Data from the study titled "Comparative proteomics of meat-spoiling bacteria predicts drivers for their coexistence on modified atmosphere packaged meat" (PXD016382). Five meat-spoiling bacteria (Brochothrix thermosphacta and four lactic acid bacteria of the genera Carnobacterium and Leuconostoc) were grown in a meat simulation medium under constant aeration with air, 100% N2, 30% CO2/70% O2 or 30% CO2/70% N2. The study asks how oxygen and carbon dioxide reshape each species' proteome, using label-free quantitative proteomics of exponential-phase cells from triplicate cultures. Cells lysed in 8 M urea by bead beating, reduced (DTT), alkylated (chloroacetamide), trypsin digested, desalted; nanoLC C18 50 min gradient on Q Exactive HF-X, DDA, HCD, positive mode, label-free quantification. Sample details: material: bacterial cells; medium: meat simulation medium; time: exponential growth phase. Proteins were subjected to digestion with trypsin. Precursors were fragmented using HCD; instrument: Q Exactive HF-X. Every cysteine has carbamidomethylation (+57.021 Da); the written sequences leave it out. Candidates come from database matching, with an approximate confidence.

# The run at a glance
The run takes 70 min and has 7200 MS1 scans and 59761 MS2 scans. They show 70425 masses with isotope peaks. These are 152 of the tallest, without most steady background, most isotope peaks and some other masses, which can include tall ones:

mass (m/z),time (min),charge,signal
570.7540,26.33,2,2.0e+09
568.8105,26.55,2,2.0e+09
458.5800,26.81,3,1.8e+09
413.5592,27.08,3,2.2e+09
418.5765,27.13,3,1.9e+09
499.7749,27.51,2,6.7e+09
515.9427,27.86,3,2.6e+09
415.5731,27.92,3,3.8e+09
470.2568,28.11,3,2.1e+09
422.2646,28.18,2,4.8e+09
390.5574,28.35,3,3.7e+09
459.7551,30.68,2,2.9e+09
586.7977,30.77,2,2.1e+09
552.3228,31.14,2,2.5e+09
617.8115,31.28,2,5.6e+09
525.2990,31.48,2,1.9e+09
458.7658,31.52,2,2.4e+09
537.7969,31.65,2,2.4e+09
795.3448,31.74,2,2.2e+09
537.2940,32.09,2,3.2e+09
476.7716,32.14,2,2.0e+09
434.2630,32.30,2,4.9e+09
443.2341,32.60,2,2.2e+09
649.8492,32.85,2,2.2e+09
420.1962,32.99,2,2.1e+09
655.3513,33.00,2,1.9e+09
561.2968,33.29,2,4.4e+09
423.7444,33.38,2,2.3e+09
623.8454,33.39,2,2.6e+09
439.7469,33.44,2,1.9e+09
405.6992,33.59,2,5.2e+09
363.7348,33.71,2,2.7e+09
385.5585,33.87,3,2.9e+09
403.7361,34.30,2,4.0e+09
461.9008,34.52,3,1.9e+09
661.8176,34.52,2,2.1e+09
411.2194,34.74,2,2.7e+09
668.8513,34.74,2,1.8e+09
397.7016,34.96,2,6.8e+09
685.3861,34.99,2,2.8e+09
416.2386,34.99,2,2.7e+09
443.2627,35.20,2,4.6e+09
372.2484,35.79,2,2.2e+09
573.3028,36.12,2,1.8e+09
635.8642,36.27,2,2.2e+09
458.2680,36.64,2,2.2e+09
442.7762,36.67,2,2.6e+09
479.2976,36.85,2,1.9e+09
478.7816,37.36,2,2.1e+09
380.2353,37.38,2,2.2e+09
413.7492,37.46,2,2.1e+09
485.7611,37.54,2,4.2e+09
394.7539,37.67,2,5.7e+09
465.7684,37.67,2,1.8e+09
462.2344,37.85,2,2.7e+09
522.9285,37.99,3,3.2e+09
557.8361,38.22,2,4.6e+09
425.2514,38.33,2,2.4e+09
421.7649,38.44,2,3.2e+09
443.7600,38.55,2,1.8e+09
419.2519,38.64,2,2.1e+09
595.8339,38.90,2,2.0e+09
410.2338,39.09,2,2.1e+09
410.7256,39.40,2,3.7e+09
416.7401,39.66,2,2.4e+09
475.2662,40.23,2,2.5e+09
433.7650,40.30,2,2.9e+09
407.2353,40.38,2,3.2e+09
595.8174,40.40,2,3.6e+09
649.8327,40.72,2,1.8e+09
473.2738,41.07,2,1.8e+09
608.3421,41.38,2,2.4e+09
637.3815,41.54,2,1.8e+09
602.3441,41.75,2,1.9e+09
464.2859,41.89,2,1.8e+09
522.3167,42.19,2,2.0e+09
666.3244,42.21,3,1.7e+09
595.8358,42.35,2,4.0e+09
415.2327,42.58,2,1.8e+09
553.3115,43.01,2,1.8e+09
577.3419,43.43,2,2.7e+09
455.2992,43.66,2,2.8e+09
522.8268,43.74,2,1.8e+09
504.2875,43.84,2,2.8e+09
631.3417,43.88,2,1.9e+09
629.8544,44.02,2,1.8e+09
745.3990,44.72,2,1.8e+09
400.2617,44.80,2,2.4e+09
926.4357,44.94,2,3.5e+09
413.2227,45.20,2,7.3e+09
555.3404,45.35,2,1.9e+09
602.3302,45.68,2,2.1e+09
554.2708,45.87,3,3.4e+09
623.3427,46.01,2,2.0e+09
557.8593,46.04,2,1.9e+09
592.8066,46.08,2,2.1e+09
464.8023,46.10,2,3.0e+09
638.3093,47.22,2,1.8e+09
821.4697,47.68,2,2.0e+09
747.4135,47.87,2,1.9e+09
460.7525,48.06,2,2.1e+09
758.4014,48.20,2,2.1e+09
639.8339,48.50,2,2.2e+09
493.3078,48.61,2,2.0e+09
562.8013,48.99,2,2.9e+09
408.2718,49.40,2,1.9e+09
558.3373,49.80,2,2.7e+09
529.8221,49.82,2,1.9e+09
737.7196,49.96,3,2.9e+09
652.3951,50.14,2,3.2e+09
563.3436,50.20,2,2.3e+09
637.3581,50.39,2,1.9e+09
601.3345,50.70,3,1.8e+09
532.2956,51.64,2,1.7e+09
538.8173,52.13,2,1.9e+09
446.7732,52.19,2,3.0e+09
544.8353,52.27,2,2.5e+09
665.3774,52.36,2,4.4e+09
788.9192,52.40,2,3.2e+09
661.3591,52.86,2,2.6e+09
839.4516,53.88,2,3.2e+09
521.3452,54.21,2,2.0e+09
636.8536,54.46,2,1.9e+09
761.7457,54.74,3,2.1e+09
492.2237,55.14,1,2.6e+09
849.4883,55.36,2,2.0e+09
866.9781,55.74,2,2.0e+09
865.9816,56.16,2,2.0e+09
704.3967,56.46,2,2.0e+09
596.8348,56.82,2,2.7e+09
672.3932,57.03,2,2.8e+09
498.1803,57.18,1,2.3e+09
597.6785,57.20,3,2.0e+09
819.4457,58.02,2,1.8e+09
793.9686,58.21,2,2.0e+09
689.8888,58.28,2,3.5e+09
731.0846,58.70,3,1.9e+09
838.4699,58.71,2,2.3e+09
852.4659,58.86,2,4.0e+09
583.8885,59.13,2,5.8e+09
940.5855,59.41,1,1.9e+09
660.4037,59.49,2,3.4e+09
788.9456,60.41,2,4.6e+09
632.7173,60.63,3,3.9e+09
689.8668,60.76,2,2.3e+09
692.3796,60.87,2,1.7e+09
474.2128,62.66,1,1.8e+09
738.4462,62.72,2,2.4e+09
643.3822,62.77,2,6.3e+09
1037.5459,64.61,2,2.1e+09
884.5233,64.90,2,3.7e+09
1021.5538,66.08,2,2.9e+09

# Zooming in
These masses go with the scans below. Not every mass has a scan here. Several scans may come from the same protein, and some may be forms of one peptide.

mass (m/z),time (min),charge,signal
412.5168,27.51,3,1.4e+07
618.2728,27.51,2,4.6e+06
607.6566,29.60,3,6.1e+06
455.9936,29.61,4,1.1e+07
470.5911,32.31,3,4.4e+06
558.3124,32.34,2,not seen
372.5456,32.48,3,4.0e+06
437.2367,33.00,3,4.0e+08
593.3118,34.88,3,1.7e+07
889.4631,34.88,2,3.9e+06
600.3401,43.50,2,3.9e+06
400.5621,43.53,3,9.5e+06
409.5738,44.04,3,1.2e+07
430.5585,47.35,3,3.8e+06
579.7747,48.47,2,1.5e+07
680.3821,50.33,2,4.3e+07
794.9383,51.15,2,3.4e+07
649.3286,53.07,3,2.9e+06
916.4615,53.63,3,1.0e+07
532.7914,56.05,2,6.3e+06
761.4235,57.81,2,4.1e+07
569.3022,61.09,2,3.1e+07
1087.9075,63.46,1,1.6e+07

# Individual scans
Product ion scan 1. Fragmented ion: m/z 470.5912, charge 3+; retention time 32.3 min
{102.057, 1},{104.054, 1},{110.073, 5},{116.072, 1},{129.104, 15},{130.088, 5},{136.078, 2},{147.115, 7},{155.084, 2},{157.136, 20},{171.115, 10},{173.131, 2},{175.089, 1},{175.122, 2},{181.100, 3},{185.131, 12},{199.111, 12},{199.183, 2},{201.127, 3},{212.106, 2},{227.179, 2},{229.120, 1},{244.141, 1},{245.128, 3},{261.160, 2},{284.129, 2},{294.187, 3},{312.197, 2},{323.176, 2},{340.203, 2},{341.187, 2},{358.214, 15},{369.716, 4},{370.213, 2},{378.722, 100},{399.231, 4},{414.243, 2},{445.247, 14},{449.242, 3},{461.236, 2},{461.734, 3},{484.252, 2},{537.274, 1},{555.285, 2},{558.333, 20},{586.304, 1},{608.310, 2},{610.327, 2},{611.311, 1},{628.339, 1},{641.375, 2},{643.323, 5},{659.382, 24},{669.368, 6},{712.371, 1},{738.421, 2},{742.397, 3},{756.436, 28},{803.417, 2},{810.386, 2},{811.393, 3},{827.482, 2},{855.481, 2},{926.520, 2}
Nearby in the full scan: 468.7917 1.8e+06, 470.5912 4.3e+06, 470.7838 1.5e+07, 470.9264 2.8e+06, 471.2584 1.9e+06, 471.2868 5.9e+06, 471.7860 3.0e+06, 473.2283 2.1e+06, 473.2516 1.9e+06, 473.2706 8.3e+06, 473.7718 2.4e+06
Likeliest peptide: PGETVALVGHTGSGK
Est. probability: 90%
Protein: ABC transporter ATP-binding protein (exp, A0A1D2LNV4)
Explained peaks:
y1-H2O 129.104
y1 147.115
imm(H) 110.073
y7 643.323
y1-NH3 130.088
y8 742.397
y5 449.242
b3 284.129
b6 555.285
b2 155.084
y10 926.520
y9 855.481
b5 484.252
imm(E) 102.057
y6 586.304
b6-H2O 537.274
y13^2 628.339

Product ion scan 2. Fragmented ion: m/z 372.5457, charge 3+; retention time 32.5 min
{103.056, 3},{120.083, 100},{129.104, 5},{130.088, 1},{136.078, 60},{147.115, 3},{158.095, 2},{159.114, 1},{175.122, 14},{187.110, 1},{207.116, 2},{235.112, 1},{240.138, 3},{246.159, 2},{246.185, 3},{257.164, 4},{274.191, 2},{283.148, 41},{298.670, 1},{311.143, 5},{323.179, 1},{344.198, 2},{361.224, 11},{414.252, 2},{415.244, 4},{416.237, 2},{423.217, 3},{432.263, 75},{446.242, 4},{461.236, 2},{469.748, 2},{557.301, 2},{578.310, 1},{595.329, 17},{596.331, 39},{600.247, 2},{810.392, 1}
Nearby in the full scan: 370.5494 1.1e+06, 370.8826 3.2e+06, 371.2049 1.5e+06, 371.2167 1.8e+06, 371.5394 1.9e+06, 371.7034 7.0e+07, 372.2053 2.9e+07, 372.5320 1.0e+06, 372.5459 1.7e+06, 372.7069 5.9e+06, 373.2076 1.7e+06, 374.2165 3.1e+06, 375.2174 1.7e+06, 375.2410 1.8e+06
Likeliest peptide: KADELIAEAR
Est. probability: 90%
Protein: 2'3' and 3'5' cyclic nucleotide monophosphates phosphodiesterase involved in biofilm formation (pdeB, A0A1D2KHD5)
Explained peaks:
y1 175.122
y4 446.242
y1-NH3 158.095
y2 246.159
b5 557.301

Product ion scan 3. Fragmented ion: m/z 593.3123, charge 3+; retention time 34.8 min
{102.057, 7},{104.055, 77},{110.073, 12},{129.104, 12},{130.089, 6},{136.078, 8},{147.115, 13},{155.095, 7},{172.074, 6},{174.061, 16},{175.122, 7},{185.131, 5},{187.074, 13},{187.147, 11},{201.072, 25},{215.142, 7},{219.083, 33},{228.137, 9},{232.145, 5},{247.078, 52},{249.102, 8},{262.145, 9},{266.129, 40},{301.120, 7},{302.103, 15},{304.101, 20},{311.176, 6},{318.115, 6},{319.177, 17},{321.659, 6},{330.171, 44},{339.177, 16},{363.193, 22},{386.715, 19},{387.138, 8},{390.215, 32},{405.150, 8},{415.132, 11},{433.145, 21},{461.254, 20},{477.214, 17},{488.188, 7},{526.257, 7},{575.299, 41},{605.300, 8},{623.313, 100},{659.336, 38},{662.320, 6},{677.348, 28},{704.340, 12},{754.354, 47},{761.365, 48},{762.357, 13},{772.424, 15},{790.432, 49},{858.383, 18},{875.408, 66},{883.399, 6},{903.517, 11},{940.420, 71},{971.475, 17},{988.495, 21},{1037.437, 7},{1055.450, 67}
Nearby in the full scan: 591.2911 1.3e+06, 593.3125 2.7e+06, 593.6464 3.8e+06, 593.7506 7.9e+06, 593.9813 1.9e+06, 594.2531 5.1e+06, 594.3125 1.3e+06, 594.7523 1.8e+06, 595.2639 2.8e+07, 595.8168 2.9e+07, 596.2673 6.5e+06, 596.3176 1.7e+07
Likeliest peptide: HQPNVTIINGENAASGR
Est. probability: 99%
Protein: 2'3' and 3'5' cyclic nucleotide monophosphates phosphodiesterase involved in biofilm formation (pdeB, A0A1D2KHD5)
Explained peaks:
y9 875.408
b7 790.432
y8 761.365
b6-H2O^2 330.171
y6 575.299
b2 266.129
b12^2 659.336
y4 390.215
b6 677.348
y10 988.495
y5 461.254
b7-H2O^2 386.715
y9-NH3 858.383
y3 319.177
y10-NH3 971.475
b6^2 339.177
b7-H2O 772.424
int GE 187.074
y7 704.340
imm(H) 110.073
int TI-CO 187.147
b8 903.517
int IN 228.137
b2-NH3 249.102
y1 175.122
int TI 215.142
int NGE 301.120
imm(E) 102.057
int NG 172.074
int PNV 311.176
y2 232.145
Another precursor seems to contribute: MDGEMPYTDK/2 at m/z 593.75, with y1 147.115, b2 247.078, y2 262.145, b3 304.101, y3 363.193, b4 433.145, y4 526.257, y5 623.313, y6 754.354, y7 883.399, y8 940.420, y9 1055.450

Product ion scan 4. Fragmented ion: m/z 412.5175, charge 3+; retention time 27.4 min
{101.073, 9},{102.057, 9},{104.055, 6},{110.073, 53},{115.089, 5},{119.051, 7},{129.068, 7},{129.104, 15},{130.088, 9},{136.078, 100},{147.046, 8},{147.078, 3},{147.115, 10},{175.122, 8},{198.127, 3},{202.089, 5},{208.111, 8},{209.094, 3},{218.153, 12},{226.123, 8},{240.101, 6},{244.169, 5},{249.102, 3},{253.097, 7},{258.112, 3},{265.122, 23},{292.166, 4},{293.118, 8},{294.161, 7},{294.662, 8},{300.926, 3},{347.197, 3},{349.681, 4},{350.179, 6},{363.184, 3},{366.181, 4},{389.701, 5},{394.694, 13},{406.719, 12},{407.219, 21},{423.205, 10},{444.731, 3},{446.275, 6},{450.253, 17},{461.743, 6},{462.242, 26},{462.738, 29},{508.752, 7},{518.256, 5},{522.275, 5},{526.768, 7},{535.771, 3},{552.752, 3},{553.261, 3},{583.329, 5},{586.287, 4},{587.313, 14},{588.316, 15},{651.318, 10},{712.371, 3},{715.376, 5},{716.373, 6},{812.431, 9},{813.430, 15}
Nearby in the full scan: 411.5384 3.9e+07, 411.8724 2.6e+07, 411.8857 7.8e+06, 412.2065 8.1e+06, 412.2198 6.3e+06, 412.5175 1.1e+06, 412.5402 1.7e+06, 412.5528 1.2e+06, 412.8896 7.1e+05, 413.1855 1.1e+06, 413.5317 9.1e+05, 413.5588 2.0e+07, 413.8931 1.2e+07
Likeliest peptide: MMDNHEYAPK
Est. probability: 90%
Protein: ABC transporter ATP-binding protein (exp, A0A1D2LNV4)
Explained peaks:
imm(Y) 136.078
imm(H) 110.073
y1 147.115
y1-NH3 130.088
imm(M) 104.055
y2 244.169
y9^2 552.752

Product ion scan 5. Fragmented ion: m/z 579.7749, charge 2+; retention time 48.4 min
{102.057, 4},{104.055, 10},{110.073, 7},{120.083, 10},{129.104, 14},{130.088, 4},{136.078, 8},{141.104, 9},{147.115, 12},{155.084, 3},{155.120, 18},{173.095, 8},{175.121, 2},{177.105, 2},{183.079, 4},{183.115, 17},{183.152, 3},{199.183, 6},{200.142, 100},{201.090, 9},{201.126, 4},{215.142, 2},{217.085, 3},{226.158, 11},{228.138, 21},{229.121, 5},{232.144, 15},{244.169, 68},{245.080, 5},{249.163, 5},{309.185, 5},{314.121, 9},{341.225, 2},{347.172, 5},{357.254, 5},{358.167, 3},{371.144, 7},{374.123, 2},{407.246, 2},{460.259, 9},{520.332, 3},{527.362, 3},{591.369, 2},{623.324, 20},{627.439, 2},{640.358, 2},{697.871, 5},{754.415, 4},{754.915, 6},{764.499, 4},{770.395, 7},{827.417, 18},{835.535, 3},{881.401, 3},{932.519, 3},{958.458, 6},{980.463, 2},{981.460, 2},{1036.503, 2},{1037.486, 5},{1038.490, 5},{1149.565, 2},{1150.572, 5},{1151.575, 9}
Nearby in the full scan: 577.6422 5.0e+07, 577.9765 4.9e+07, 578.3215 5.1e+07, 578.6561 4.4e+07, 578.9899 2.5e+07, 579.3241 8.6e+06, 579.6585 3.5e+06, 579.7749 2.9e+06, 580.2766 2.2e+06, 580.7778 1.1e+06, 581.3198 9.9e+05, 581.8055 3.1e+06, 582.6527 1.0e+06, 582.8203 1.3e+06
Likeliest peptide: EAMGFYLDGR
Est. probability: 99%
Protein: 2'3' and 3'5' cyclic nucleotide monophosphates phosphodiesterase involved in biofilm formation (pdeB, A0A1D2KHD5)
Explained peaks:
y5 623.324
y7 827.417
y2 232.144
imm(F) 120.083
imm(M) 104.055
y4 460.259
b2 201.090
b3-H2O 314.121
imm(Y) 136.078
a2 173.095
b4-H2O 371.144
y6 770.395
y8 958.458
y3 347.172
b2-H2O 183.079
a1 102.057
y1 175.121

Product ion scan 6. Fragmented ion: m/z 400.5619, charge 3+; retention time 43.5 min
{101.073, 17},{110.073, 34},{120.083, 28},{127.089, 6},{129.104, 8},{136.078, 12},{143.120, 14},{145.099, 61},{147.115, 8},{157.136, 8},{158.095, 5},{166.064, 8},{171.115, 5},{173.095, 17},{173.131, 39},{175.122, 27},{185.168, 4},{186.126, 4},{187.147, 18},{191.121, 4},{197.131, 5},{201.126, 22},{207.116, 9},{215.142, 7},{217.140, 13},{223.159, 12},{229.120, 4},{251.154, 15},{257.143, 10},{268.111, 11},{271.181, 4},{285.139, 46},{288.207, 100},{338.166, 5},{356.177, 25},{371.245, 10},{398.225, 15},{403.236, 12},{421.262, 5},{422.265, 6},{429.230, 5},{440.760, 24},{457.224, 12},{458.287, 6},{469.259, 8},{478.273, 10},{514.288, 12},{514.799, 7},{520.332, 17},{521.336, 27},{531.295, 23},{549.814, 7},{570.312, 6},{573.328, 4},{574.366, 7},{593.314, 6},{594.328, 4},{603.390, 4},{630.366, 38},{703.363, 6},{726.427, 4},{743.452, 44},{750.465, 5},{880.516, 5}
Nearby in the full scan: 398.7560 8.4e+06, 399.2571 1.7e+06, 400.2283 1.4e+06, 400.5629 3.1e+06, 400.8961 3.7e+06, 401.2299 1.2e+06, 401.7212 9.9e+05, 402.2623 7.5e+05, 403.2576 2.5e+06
Likeliest peptide: TAFHIVQDLR
Est. probability: 99%
Protein: ABC transporter ATP-binding protein (exp, A0A1D2LNV4)
Explained peaks:
y2 288.207
a2 145.099
int FH 285.139
y6 743.452
y5 630.366
imm(H) 110.073
imm(F) 120.083
y1 175.122
int AFH 356.177
y7^2 440.760
y4 531.295
int DL-CO 201.126
b2 173.095
imm(Q) 101.073
int FHI 398.225
int HI 251.154
b4 457.224
int HI-CO 223.159
y3 403.236
y4-H2O^2 257.143
int AFHI 469.259
y9^2 549.814
b5 570.312
y1-NH3 158.095
y7 880.516
a4 429.230
y6-NH3 726.427
int DL 229.120
y2-NH3 271.181

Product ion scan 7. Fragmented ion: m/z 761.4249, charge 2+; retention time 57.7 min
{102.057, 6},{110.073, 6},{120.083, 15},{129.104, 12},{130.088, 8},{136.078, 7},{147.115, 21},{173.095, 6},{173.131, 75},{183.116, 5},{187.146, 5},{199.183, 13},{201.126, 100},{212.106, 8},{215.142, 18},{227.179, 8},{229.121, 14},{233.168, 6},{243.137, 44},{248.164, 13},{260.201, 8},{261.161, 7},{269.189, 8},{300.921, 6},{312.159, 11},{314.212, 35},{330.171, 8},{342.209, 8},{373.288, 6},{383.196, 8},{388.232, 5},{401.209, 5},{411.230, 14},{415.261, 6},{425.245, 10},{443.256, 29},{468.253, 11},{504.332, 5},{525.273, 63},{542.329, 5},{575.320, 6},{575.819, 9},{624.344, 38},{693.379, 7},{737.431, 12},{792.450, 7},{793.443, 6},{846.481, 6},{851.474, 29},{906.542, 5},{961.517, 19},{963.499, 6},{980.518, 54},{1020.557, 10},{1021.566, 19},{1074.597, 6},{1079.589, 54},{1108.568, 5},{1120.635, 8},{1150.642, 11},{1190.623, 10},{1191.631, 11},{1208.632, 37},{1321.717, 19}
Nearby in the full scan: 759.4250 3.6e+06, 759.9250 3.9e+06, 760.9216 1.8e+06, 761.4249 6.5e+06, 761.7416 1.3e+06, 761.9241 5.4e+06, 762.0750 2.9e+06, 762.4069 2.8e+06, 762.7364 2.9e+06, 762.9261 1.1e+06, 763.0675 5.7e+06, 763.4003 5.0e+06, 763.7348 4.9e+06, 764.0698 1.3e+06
Likeliest peptide: SLLEVENLVGGYTK
Est. probability: 99%
Protein: ABC transporter (ATP-binding protein) (ecsA, A0A2X0QRP1)
Explained peaks:
b2 201.126
a2 173.131
y5 525.273
y9 980.518
y10 1079.589
int LE 243.137
y6 624.344
y11 1208.632
b3 314.212
b4 443.256
y8 851.474
y1 147.115
y12 1321.717
int LE-CO 215.142
int EV 229.121
y3 411.230
y2 248.164
y7 737.431
y1-H2O 129.104
y4 468.253
y11-H2O iso1 1191.631
b4-H2O 425.245
y11-H2O 1190.623
y1-NH3 130.088
int LEV 342.209
imm(Y) 136.078
a4 415.261
y9-NH3 963.499
imm(E) 102.057
b5 542.329
b2-H2O 183.116
Another precursor seems to contribute: IITHPNFNGNTLDNDIMLIK/3 at m/z 761.74, with b2 227.179, y2 260.201, y3 373.288, y4 504.332, y7 846.481, y8 961.517, y9 1074.597, b10 1108.568

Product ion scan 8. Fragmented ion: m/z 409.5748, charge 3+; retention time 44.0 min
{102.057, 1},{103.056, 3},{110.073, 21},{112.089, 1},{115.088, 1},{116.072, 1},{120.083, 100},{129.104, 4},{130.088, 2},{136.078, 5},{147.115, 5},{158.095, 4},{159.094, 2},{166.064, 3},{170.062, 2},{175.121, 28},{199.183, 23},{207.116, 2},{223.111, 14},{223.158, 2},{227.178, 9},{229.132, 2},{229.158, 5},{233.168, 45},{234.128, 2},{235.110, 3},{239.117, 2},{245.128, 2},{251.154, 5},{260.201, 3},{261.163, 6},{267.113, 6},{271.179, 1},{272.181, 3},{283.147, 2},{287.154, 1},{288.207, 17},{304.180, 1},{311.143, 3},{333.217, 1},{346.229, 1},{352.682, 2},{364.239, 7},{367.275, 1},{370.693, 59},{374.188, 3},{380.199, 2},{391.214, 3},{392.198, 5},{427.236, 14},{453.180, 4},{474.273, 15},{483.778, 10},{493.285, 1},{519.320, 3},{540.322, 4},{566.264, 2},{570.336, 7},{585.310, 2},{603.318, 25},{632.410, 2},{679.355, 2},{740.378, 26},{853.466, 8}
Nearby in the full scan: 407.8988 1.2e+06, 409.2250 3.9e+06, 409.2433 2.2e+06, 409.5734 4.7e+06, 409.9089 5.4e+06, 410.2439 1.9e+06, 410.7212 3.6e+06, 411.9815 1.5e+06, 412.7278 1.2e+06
Likeliest peptide: FIIIHEGEIR
Est. probability: 99%
Protein: ABC transporter (ATP-binding protein) (ecsA, A0A2X0QRP1)
Explained peaks:
imm(F) 120.083
y6^2 370.693
a2 233.168
y1 175.121
y6 740.378
y5 603.318
int II-CO 199.183
imm(H) 110.073
y2 288.207
y4 474.273
y7^2 427.236
y8^2 483.778
int II 227.178
y7 853.466
int IIH 364.239
int HE 267.113
b2 261.163
int IH 251.154
y9^2 540.322
y1-NH3 158.095
int HEGE 453.180
int IH-CO 223.158
int HE-CO 239.117
int IHE 380.199
y5-H2O 585.310
y2-NH3 271.179
int IIHE 493.285
imm(R-NH3) 112.089
imm(E) 102.057

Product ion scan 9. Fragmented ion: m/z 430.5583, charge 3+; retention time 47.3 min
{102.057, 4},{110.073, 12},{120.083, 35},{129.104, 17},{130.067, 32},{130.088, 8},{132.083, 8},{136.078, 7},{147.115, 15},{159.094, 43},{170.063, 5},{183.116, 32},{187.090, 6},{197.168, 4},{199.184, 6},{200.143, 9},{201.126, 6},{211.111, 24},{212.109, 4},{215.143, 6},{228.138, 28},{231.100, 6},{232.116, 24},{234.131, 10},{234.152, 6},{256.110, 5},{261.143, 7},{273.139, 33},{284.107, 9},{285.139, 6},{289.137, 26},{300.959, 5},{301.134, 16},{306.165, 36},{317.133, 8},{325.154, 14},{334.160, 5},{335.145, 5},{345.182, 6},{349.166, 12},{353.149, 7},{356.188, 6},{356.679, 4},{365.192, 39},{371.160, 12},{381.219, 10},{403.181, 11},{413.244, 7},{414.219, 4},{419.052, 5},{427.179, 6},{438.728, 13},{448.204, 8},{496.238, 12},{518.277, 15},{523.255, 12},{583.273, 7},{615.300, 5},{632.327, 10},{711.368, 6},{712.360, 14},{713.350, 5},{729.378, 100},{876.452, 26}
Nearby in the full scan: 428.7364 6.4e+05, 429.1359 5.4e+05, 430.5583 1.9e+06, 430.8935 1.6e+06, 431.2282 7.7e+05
Likeliest peptide: LNWFPNHFSK
Est. probability: 99%
Protein: ABC transporter (ATP-binding protein) (ecsA, A0A2X0QRP1)
Explained peaks:
y6 729.378
imm(W) 159.094
y6^2 365.192
int WF-CO 306.165
imm(F) 120.083
int NW-CO 273.139
b2 228.138
y7 876.452
b2-NH3 211.111
y1-H2O 129.104
int NW 301.134
y1 147.115
y4 518.277
y6-NH3 712.360
y7^2 438.728
int PNH 349.166
y8-NH3^2 523.255
imm(H) 110.073
int FPNH 496.238
y3 381.219
y5 632.327
a2 200.143
int NWF 448.204
y1-NH3 130.088
int PNHFS 583.273
y6-H2O^2 356.188
y6-H2O 711.368
int HF 285.139
y2 234.152
int WF 334.160
y5-NH3 615.300
b3 414.219
y6-NH3^2 356.679

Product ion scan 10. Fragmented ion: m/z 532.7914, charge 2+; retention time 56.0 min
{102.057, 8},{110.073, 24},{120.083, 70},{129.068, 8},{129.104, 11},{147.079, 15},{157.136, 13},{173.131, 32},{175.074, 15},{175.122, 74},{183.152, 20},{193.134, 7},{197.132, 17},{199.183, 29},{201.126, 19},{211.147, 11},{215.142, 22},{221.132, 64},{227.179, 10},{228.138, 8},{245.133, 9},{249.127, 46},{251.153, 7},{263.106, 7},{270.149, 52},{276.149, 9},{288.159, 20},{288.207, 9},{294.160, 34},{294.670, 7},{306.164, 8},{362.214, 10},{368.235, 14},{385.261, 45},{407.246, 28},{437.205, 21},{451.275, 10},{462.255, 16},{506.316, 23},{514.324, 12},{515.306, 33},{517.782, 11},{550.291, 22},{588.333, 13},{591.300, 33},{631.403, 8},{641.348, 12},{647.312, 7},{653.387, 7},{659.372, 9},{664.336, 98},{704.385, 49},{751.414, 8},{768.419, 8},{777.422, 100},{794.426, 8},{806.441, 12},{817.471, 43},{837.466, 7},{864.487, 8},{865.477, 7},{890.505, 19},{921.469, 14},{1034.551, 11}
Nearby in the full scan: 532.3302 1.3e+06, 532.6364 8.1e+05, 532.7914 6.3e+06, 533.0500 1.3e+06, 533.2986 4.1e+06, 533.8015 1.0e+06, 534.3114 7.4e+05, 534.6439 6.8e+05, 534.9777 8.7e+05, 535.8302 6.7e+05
Likeliest peptide: SSIINLMMR
Est. probability: 99%
Protein: ABC transporter ATP-binding protein (exp, A0A1D2LNV4)
Explained peaks:
y6 777.422
y5 664.336
y1 175.122
b3-H2O 270.149
y4 550.291
y3 437.205
b3 288.159
y7 890.505
b2 175.074
a2 147.079
y2 306.164
y5-NH3 647.312
Another precursor seems to contribute: ELTTRPNAPILDFAHYLR/4 at m/z 532.55, with y2 288.207, y3 451.275, y4 588.333, y5 659.372, y6 806.441, y7 921.469, y8 1034.551

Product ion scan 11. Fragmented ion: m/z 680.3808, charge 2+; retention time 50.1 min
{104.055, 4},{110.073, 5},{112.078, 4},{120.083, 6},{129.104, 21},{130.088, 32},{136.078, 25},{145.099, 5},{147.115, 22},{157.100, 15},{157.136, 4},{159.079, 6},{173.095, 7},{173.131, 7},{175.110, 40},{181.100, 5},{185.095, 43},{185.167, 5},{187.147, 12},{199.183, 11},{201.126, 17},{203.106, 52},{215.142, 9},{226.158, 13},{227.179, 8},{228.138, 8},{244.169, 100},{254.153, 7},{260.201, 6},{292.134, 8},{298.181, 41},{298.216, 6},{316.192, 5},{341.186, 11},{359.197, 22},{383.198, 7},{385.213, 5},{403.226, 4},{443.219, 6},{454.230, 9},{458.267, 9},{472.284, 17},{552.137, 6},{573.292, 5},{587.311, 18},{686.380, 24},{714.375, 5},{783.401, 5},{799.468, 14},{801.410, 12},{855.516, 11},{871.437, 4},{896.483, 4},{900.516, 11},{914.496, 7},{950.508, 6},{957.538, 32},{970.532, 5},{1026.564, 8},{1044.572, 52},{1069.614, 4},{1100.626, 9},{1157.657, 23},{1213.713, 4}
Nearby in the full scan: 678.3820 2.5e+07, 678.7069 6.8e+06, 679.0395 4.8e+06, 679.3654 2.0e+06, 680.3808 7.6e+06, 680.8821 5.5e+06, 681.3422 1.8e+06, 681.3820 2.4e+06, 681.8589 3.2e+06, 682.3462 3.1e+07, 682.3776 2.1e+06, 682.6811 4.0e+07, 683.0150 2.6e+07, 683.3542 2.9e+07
Likeliest peptide: TTLSGTLVDIDPK
Est. probability: 99%
Protein: 2'3' and 3'5' cyclic nucleotide monophosphates phosphodiesterase involved in biofilm formation (pdeB, A0A1D2KHD5)
Explained peaks:
y2 244.169
b2 203.106
y10 1044.572
b2-H2O 185.095
b3-H2O 298.181
a2 175.110
y1-NH3 130.088
y9 957.538
y6 686.380
y11 1157.657
y3 359.197
y1 147.115
y1-H2O 129.104
y5 587.311
int LS 201.126
y4 472.284
y7 799.468
y2-H2O 226.158
int TL-CO 187.147
y8 900.516
y3-H2O 341.186
int TL 215.142
y10-H2O 1026.564
int LS-CO 173.131
int VDID 443.219
int GT 159.079
b3 316.192
b4-H2O 385.213
b4 403.226

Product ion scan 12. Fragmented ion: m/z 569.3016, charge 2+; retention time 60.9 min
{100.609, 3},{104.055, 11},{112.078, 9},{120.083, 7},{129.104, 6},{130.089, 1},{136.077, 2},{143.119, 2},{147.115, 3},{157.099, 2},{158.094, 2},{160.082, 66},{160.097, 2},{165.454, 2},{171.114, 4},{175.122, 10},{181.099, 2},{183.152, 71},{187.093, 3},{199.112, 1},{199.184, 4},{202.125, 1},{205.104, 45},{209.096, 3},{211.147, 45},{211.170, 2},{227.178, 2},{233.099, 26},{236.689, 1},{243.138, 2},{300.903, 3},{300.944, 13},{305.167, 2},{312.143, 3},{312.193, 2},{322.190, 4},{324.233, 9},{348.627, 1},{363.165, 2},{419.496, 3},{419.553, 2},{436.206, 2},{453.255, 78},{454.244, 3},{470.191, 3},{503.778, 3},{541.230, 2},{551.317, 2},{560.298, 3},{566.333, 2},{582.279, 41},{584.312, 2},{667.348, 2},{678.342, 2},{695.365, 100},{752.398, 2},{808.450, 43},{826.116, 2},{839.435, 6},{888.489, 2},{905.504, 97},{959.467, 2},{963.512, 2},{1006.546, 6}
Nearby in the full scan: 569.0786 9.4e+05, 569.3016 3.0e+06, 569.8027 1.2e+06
Likeliest peptide: MTPLLEMFR
Est. probability: 99%
Protein: ABC transporter (ATP-binding protein) (ecsA, A0A2X0QRP1)
Explained peaks:
y5 695.365
y7 905.504
y7^2 453.255
int PL-CO 183.152
int PL 211.147
a2 205.104
y6 808.450
y4 582.279
b2 233.099
imm(M) 104.055
y1 175.122
int PLL 324.233
imm(F) 120.083
y8 1006.546
y2 322.190
int TP-CO 171.114
int LL-CO 199.184
y8^2 503.778
prec-H2O^2 560.298
b3-H2O 312.143
y1-NH3 158.094
y5-NH3 678.342
int TP-H2O 181.099
y2-NH3 305.167
int LL 227.178
int LE 243.138
y3-NH3 436.206
int TP 199.112

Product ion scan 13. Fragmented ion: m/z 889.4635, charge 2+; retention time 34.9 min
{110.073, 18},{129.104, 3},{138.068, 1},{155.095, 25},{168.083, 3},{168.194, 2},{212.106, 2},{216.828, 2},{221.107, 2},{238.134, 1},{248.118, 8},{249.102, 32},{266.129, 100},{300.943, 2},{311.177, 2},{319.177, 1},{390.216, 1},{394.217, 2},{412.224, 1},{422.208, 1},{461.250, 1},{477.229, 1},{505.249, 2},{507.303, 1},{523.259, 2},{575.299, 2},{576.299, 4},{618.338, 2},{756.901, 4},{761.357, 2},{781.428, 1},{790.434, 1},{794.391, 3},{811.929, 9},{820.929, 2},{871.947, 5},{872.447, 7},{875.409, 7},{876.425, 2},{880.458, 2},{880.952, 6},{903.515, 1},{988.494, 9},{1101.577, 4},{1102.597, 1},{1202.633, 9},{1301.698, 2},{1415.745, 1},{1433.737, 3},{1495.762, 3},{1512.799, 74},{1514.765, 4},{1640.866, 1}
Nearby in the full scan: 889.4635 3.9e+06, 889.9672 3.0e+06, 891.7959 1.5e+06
The same neutral mass as scan 3, in a different charge state and at about the same time. Recurring here: that scan's b8, y3, y4, y5, y6, y8, y9 and y10.
Likeliest peptide: HQPNVTIINGENAASGR
Est. probability: 99%
Protein: 2'3' and 3'5' cyclic nucleotide monophosphates phosphodiesterase involved in biofilm formation (pdeB, A0A1D2KHD5)
Explained peaks:
b2 266.129
y15 1512.799
b2-NH3 249.102
imm(H) 110.073
y12 1202.633
y10 988.494
y16-H2O^2 811.929
b2-H2O 248.118
y9 875.409
prec-NH3^2 880.952
y11 1101.577
y15^2 756.901
b5 576.299
y15-NH3 1495.762
y16^2 820.929
y6 575.299
y8 761.357
int PN 212.106
prec-H2O^2 880.458
int PNV 311.177
y13 1301.698
b7 790.434
a2 238.134
y3 319.177
y14 1415.745
b8 903.515
y4 390.216
y5 461.250
int PNVT 412.224
b4 477.229
y16 1640.866

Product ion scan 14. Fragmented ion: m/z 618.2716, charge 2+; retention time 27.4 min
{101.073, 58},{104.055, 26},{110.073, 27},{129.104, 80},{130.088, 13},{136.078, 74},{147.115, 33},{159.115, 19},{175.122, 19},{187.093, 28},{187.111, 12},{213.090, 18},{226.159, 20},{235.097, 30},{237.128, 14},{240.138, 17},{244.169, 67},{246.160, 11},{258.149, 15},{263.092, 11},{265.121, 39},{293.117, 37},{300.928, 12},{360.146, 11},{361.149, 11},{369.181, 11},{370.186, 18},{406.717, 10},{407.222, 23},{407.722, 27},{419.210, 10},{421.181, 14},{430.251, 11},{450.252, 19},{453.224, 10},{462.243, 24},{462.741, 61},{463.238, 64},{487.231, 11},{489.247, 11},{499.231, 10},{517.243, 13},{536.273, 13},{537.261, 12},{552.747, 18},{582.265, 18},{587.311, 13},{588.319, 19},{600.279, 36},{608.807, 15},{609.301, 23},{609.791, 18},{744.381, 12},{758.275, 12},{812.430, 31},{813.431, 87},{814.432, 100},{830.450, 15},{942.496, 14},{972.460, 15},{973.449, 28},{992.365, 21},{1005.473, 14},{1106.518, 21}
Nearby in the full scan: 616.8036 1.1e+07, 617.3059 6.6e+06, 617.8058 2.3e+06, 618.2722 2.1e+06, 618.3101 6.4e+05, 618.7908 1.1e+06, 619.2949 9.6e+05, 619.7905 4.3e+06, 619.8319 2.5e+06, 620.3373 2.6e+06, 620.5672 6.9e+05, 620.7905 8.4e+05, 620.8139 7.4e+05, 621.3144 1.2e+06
Same neutral mass as scan 4, at another charge and at about the same time. Shared peaks include scan 4's y1, y2 and y9^2.
Likeliest peptide: MMDNHEYAPK
Est. probability: 99%
Protein: ABC transporter ATP-binding protein (exp, A0A1D2LNV4)
Explained peaks:
y1-H2O 129.104
imm(Y) 136.078
y2 244.169
y1 147.115
a2 235.097
y8 973.449
imm(H) 110.073
imm(M) 104.055
b8 992.365
y2-H2O 226.159
y9^2 552.747
y1-NH3 130.088
y6 744.381
b6 758.275
y8^2 487.231
b2 263.092
Another precursor seems to contribute: YEQPQHGFAR/2 at m/z 616.80, with y1 175.122, y2 246.160, b2 293.117, b3 421.181, y4 450.252, y5 587.311, y7 812.430

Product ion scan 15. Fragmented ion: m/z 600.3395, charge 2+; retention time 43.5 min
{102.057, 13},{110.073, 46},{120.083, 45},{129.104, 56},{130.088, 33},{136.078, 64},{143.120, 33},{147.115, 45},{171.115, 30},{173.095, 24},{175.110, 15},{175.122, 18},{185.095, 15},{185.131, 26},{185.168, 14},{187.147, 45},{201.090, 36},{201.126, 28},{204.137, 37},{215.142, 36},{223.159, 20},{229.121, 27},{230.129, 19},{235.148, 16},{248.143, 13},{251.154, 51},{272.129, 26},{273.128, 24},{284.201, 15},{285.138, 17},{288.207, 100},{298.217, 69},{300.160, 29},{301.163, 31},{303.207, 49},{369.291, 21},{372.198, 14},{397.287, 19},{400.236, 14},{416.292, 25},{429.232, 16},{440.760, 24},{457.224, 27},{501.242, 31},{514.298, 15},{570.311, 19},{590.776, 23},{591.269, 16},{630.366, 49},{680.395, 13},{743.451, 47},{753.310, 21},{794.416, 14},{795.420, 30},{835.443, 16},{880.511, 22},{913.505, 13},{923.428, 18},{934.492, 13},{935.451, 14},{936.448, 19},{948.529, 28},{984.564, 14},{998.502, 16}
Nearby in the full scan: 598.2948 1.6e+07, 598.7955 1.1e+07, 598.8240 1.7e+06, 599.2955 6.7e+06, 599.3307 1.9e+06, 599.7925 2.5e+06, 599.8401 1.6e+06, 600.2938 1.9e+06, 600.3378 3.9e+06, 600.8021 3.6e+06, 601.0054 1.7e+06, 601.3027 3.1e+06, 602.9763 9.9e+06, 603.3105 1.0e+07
The same neutral mass as scan 6, at another charge and at about the same time. The peaks in common include that scan's b4, b5, y1, y2, y5, y6, y7 and y7^2.
Likeliest peptide: TAFHIVQDLR
Est. probability: 99%
Protein: ABC transporter ATP-binding protein (exp, A0A1D2LNV4)
Explained peaks:
y2 288.207
y5 630.366
y6 743.451
imm(H) 110.073
imm(F) 120.083
b4 457.224
y7^2 440.760
b2 173.095
y7 880.511
b5 570.311
y1 175.122
a4 429.232
y8^2 514.298

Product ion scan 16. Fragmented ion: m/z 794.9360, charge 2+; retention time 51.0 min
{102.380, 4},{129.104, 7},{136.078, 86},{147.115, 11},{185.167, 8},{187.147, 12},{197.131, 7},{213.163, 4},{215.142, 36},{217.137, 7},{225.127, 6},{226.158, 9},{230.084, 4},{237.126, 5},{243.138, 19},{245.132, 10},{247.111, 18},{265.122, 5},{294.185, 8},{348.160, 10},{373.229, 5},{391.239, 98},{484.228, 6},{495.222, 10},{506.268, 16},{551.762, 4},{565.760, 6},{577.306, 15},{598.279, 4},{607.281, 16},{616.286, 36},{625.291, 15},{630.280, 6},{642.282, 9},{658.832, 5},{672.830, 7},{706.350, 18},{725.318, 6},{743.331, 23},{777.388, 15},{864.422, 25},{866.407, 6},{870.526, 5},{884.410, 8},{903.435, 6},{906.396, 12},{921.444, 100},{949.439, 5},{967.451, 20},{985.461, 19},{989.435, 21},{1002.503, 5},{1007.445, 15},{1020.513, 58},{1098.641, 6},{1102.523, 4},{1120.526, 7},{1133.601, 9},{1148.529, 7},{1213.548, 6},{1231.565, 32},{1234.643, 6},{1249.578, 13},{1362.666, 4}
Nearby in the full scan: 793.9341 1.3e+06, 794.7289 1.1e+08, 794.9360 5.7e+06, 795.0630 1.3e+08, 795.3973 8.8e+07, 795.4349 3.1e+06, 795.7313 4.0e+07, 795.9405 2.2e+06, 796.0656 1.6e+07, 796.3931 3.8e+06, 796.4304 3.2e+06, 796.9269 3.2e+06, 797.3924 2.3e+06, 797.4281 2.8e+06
Likeliest peptide: YNNVEVAVINLQGR
Est. probability: 60%
Protein: 2'3' and 3'5' cyclic nucleotide monophosphates phosphodiesterase involved in biofilm formation (pdeB, A0A1D2KHD5), if the peptide is right
Explained peaks:
imm(Y) 136.078
y10 1098.641
y8 870.526

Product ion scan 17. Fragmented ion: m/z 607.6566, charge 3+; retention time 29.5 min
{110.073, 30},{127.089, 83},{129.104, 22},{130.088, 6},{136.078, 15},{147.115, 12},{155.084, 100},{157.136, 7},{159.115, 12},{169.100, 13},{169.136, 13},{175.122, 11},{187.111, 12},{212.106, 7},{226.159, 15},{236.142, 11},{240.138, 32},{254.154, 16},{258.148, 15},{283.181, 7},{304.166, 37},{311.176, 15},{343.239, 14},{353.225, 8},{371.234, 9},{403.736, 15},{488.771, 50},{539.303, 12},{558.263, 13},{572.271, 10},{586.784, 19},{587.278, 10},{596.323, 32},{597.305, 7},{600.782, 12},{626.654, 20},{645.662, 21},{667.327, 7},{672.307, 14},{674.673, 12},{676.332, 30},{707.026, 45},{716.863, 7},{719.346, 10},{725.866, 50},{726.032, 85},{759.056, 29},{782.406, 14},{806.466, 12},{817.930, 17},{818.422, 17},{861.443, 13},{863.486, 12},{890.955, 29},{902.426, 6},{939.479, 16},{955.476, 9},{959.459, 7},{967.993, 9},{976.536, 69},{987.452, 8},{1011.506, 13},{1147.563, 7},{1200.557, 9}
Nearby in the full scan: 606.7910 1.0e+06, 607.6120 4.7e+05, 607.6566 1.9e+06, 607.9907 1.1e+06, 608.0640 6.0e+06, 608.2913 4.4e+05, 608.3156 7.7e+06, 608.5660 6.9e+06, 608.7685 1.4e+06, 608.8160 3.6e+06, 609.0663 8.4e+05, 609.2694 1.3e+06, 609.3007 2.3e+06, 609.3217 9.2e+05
Likeliest peptide: VSAIVGTHTHVQTADER
Est. probability: 99%
Protein: 2'3' and 3'5' cyclic nucleotide monophosphates phosphodiesterase involved in biofilm formation (pdeB, A0A1D2KHD5)
Explained peaks:
y13^2 725.866
y2 304.166
b3-H2O 240.138
imm(H) 110.073
y12^2 676.332
y15^2 817.930
b3 258.148
a4 343.239
y14^2 782.406
y16^2 861.443
b2-H2O 169.100
a2 159.115
b2 187.111
y1 175.122
y6 719.346
b4 371.234
y8 955.476
b4-H2O 353.225
y13-H2O^2 716.863
y12-H2O^2 667.327

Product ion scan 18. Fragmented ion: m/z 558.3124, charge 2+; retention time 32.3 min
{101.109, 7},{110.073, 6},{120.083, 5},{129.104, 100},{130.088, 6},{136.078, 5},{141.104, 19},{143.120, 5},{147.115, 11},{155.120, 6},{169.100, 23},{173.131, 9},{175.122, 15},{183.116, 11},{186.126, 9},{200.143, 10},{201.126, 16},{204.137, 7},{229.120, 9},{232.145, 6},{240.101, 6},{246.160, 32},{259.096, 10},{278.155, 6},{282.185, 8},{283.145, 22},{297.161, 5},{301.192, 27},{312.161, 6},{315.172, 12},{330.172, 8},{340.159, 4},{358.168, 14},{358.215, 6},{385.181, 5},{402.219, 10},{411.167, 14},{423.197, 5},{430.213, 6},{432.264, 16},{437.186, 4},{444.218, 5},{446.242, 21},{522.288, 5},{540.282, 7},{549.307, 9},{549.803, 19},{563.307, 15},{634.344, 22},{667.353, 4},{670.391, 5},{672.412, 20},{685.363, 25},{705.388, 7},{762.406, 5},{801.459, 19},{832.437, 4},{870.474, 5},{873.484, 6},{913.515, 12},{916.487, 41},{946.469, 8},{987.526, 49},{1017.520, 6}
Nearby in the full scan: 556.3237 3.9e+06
The same neutral mass as scan 2, at another charge and at about the same time. The peaks in common include that scan's y1, y2 and y4.
Likeliest peptide: KADELIAEAR
Est. probability: 99%
Protein: 2'3' and 3'5' cyclic nucleotide monophosphates phosphodiesterase involved in biofilm formation (pdeB, A0A1D2KHD5)
Explained peaks:
y9 987.526
y8 916.487
y2 246.160
y4 446.242
y6 672.412
prec-NH3^2 549.803
y7 801.459
y1 175.122
int DEL 358.168
b3 315.172
b2-NH3 183.116
b2 200.143
prec-H2O^2 549.307
a1 101.109
b4 444.218
b3-H2O 297.161
b6 670.391
b8 870.474
int DEL-H2O 340.159

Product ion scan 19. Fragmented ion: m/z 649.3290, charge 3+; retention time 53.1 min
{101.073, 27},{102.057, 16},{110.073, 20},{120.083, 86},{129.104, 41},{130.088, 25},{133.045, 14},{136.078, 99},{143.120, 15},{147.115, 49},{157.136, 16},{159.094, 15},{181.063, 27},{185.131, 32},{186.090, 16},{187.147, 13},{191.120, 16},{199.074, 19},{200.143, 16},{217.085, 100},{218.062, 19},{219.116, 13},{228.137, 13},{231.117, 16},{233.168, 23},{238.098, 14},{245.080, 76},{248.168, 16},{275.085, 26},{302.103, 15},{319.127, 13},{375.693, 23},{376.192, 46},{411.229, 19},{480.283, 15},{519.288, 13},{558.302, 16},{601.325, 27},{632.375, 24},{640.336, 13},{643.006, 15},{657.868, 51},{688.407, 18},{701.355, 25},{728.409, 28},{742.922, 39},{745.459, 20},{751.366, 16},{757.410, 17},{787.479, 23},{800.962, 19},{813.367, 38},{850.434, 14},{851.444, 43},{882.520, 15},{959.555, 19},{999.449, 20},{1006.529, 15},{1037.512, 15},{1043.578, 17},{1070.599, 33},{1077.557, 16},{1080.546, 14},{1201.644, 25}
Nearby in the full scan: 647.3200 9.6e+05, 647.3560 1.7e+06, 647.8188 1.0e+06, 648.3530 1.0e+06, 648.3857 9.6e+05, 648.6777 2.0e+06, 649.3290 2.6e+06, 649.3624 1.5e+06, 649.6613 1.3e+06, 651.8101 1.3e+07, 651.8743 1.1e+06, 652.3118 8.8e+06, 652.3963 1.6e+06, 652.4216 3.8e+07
Likeliest peptide: DEGCGILMSTHILATAEK
Est. probability: 99%
Protein: ABC transporter (ATP-binding protein) (ecsA, A0A2X0QRP1)
Explained peaks:
a2 217.085
b2 245.080
y12^2 657.868
y1 147.115
y16^2 851.444
y1-H2O 129.104
y14^2 742.922
y10 1070.599
y11^2 601.325
int GCG 275.085
y11 1201.644
y1-NH3 130.088
y6 632.375
imm(H) 110.073
y7 745.459
imm(E) 102.057
b3 302.103
y8 882.520
imm(C(cam)) 133.045
y5 519.288

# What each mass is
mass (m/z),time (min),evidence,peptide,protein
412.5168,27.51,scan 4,MMDNHEYAPK,exp
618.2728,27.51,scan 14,MMDNHEYAPK,exp
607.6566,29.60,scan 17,VSAIVGTHTHVQTADER,pdeB
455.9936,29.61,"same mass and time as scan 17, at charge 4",VSAIVGTHTHVQTADER,pdeB
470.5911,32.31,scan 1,PGETVALVGHTGSGK,exp
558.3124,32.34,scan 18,KADELIAEAR,pdeB
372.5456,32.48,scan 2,KADELIAEAR,pdeB
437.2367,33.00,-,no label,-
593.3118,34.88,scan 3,HQPNVTIINGENAASGR,pdeB
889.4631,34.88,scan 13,HQPNVTIINGENAASGR,pdeB
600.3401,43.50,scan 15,TAFHIVQDLR,exp
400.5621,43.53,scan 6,TAFHIVQDLR,exp
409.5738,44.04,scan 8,FIIIHEGEIR,ecsA
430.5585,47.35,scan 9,LNWFPNHFSK,ecsA
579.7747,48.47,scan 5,EAMGFYLDGR,pdeB
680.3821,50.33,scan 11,TTLSGTLVDIDPK,pdeB
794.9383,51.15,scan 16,YNNVEVAVINLQGR (uncertain),"pdeB, if the peptide is right"
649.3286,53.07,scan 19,DEGCGILMSTHILATAEK,ecsA
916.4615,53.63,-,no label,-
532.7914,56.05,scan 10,SSIINLMMR,exp
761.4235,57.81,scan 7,SLLEVENLVGGYTK,ecsA
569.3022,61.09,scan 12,MTPLLEMFR,ecsA
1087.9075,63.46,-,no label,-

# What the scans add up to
- Scans 1, 4, 6, 10, 14 and 15: 4 peptides of ABC transporter ATP-binding protein (exp, A0A1D2LNV4). These scans cover residues 97-106, 327-336 and 375-398 of its 593 residues.
- Scans 2, 3, 5, 11, 13, 17 and 18: 5 peptides of 2'3' and 3'5' cyclic nucleotide monophosphates phosphodiesterase involved in biofilm formation (pdeB, A0A1D2KHD5). These scans cover residues 29-45, 130-139, 158-184 and 233-245 of its 266 residues. Scan 16 may belong here too.
- Scans 7, 8, 9, 12 and 19: 5 peptides of ABC transporter (ATP-binding protein) (ecsA, A0A2X0QRP1). These scans cover residues 8-21, 121-129, 134-143, 188-205 and 210-219 of its 254 residues.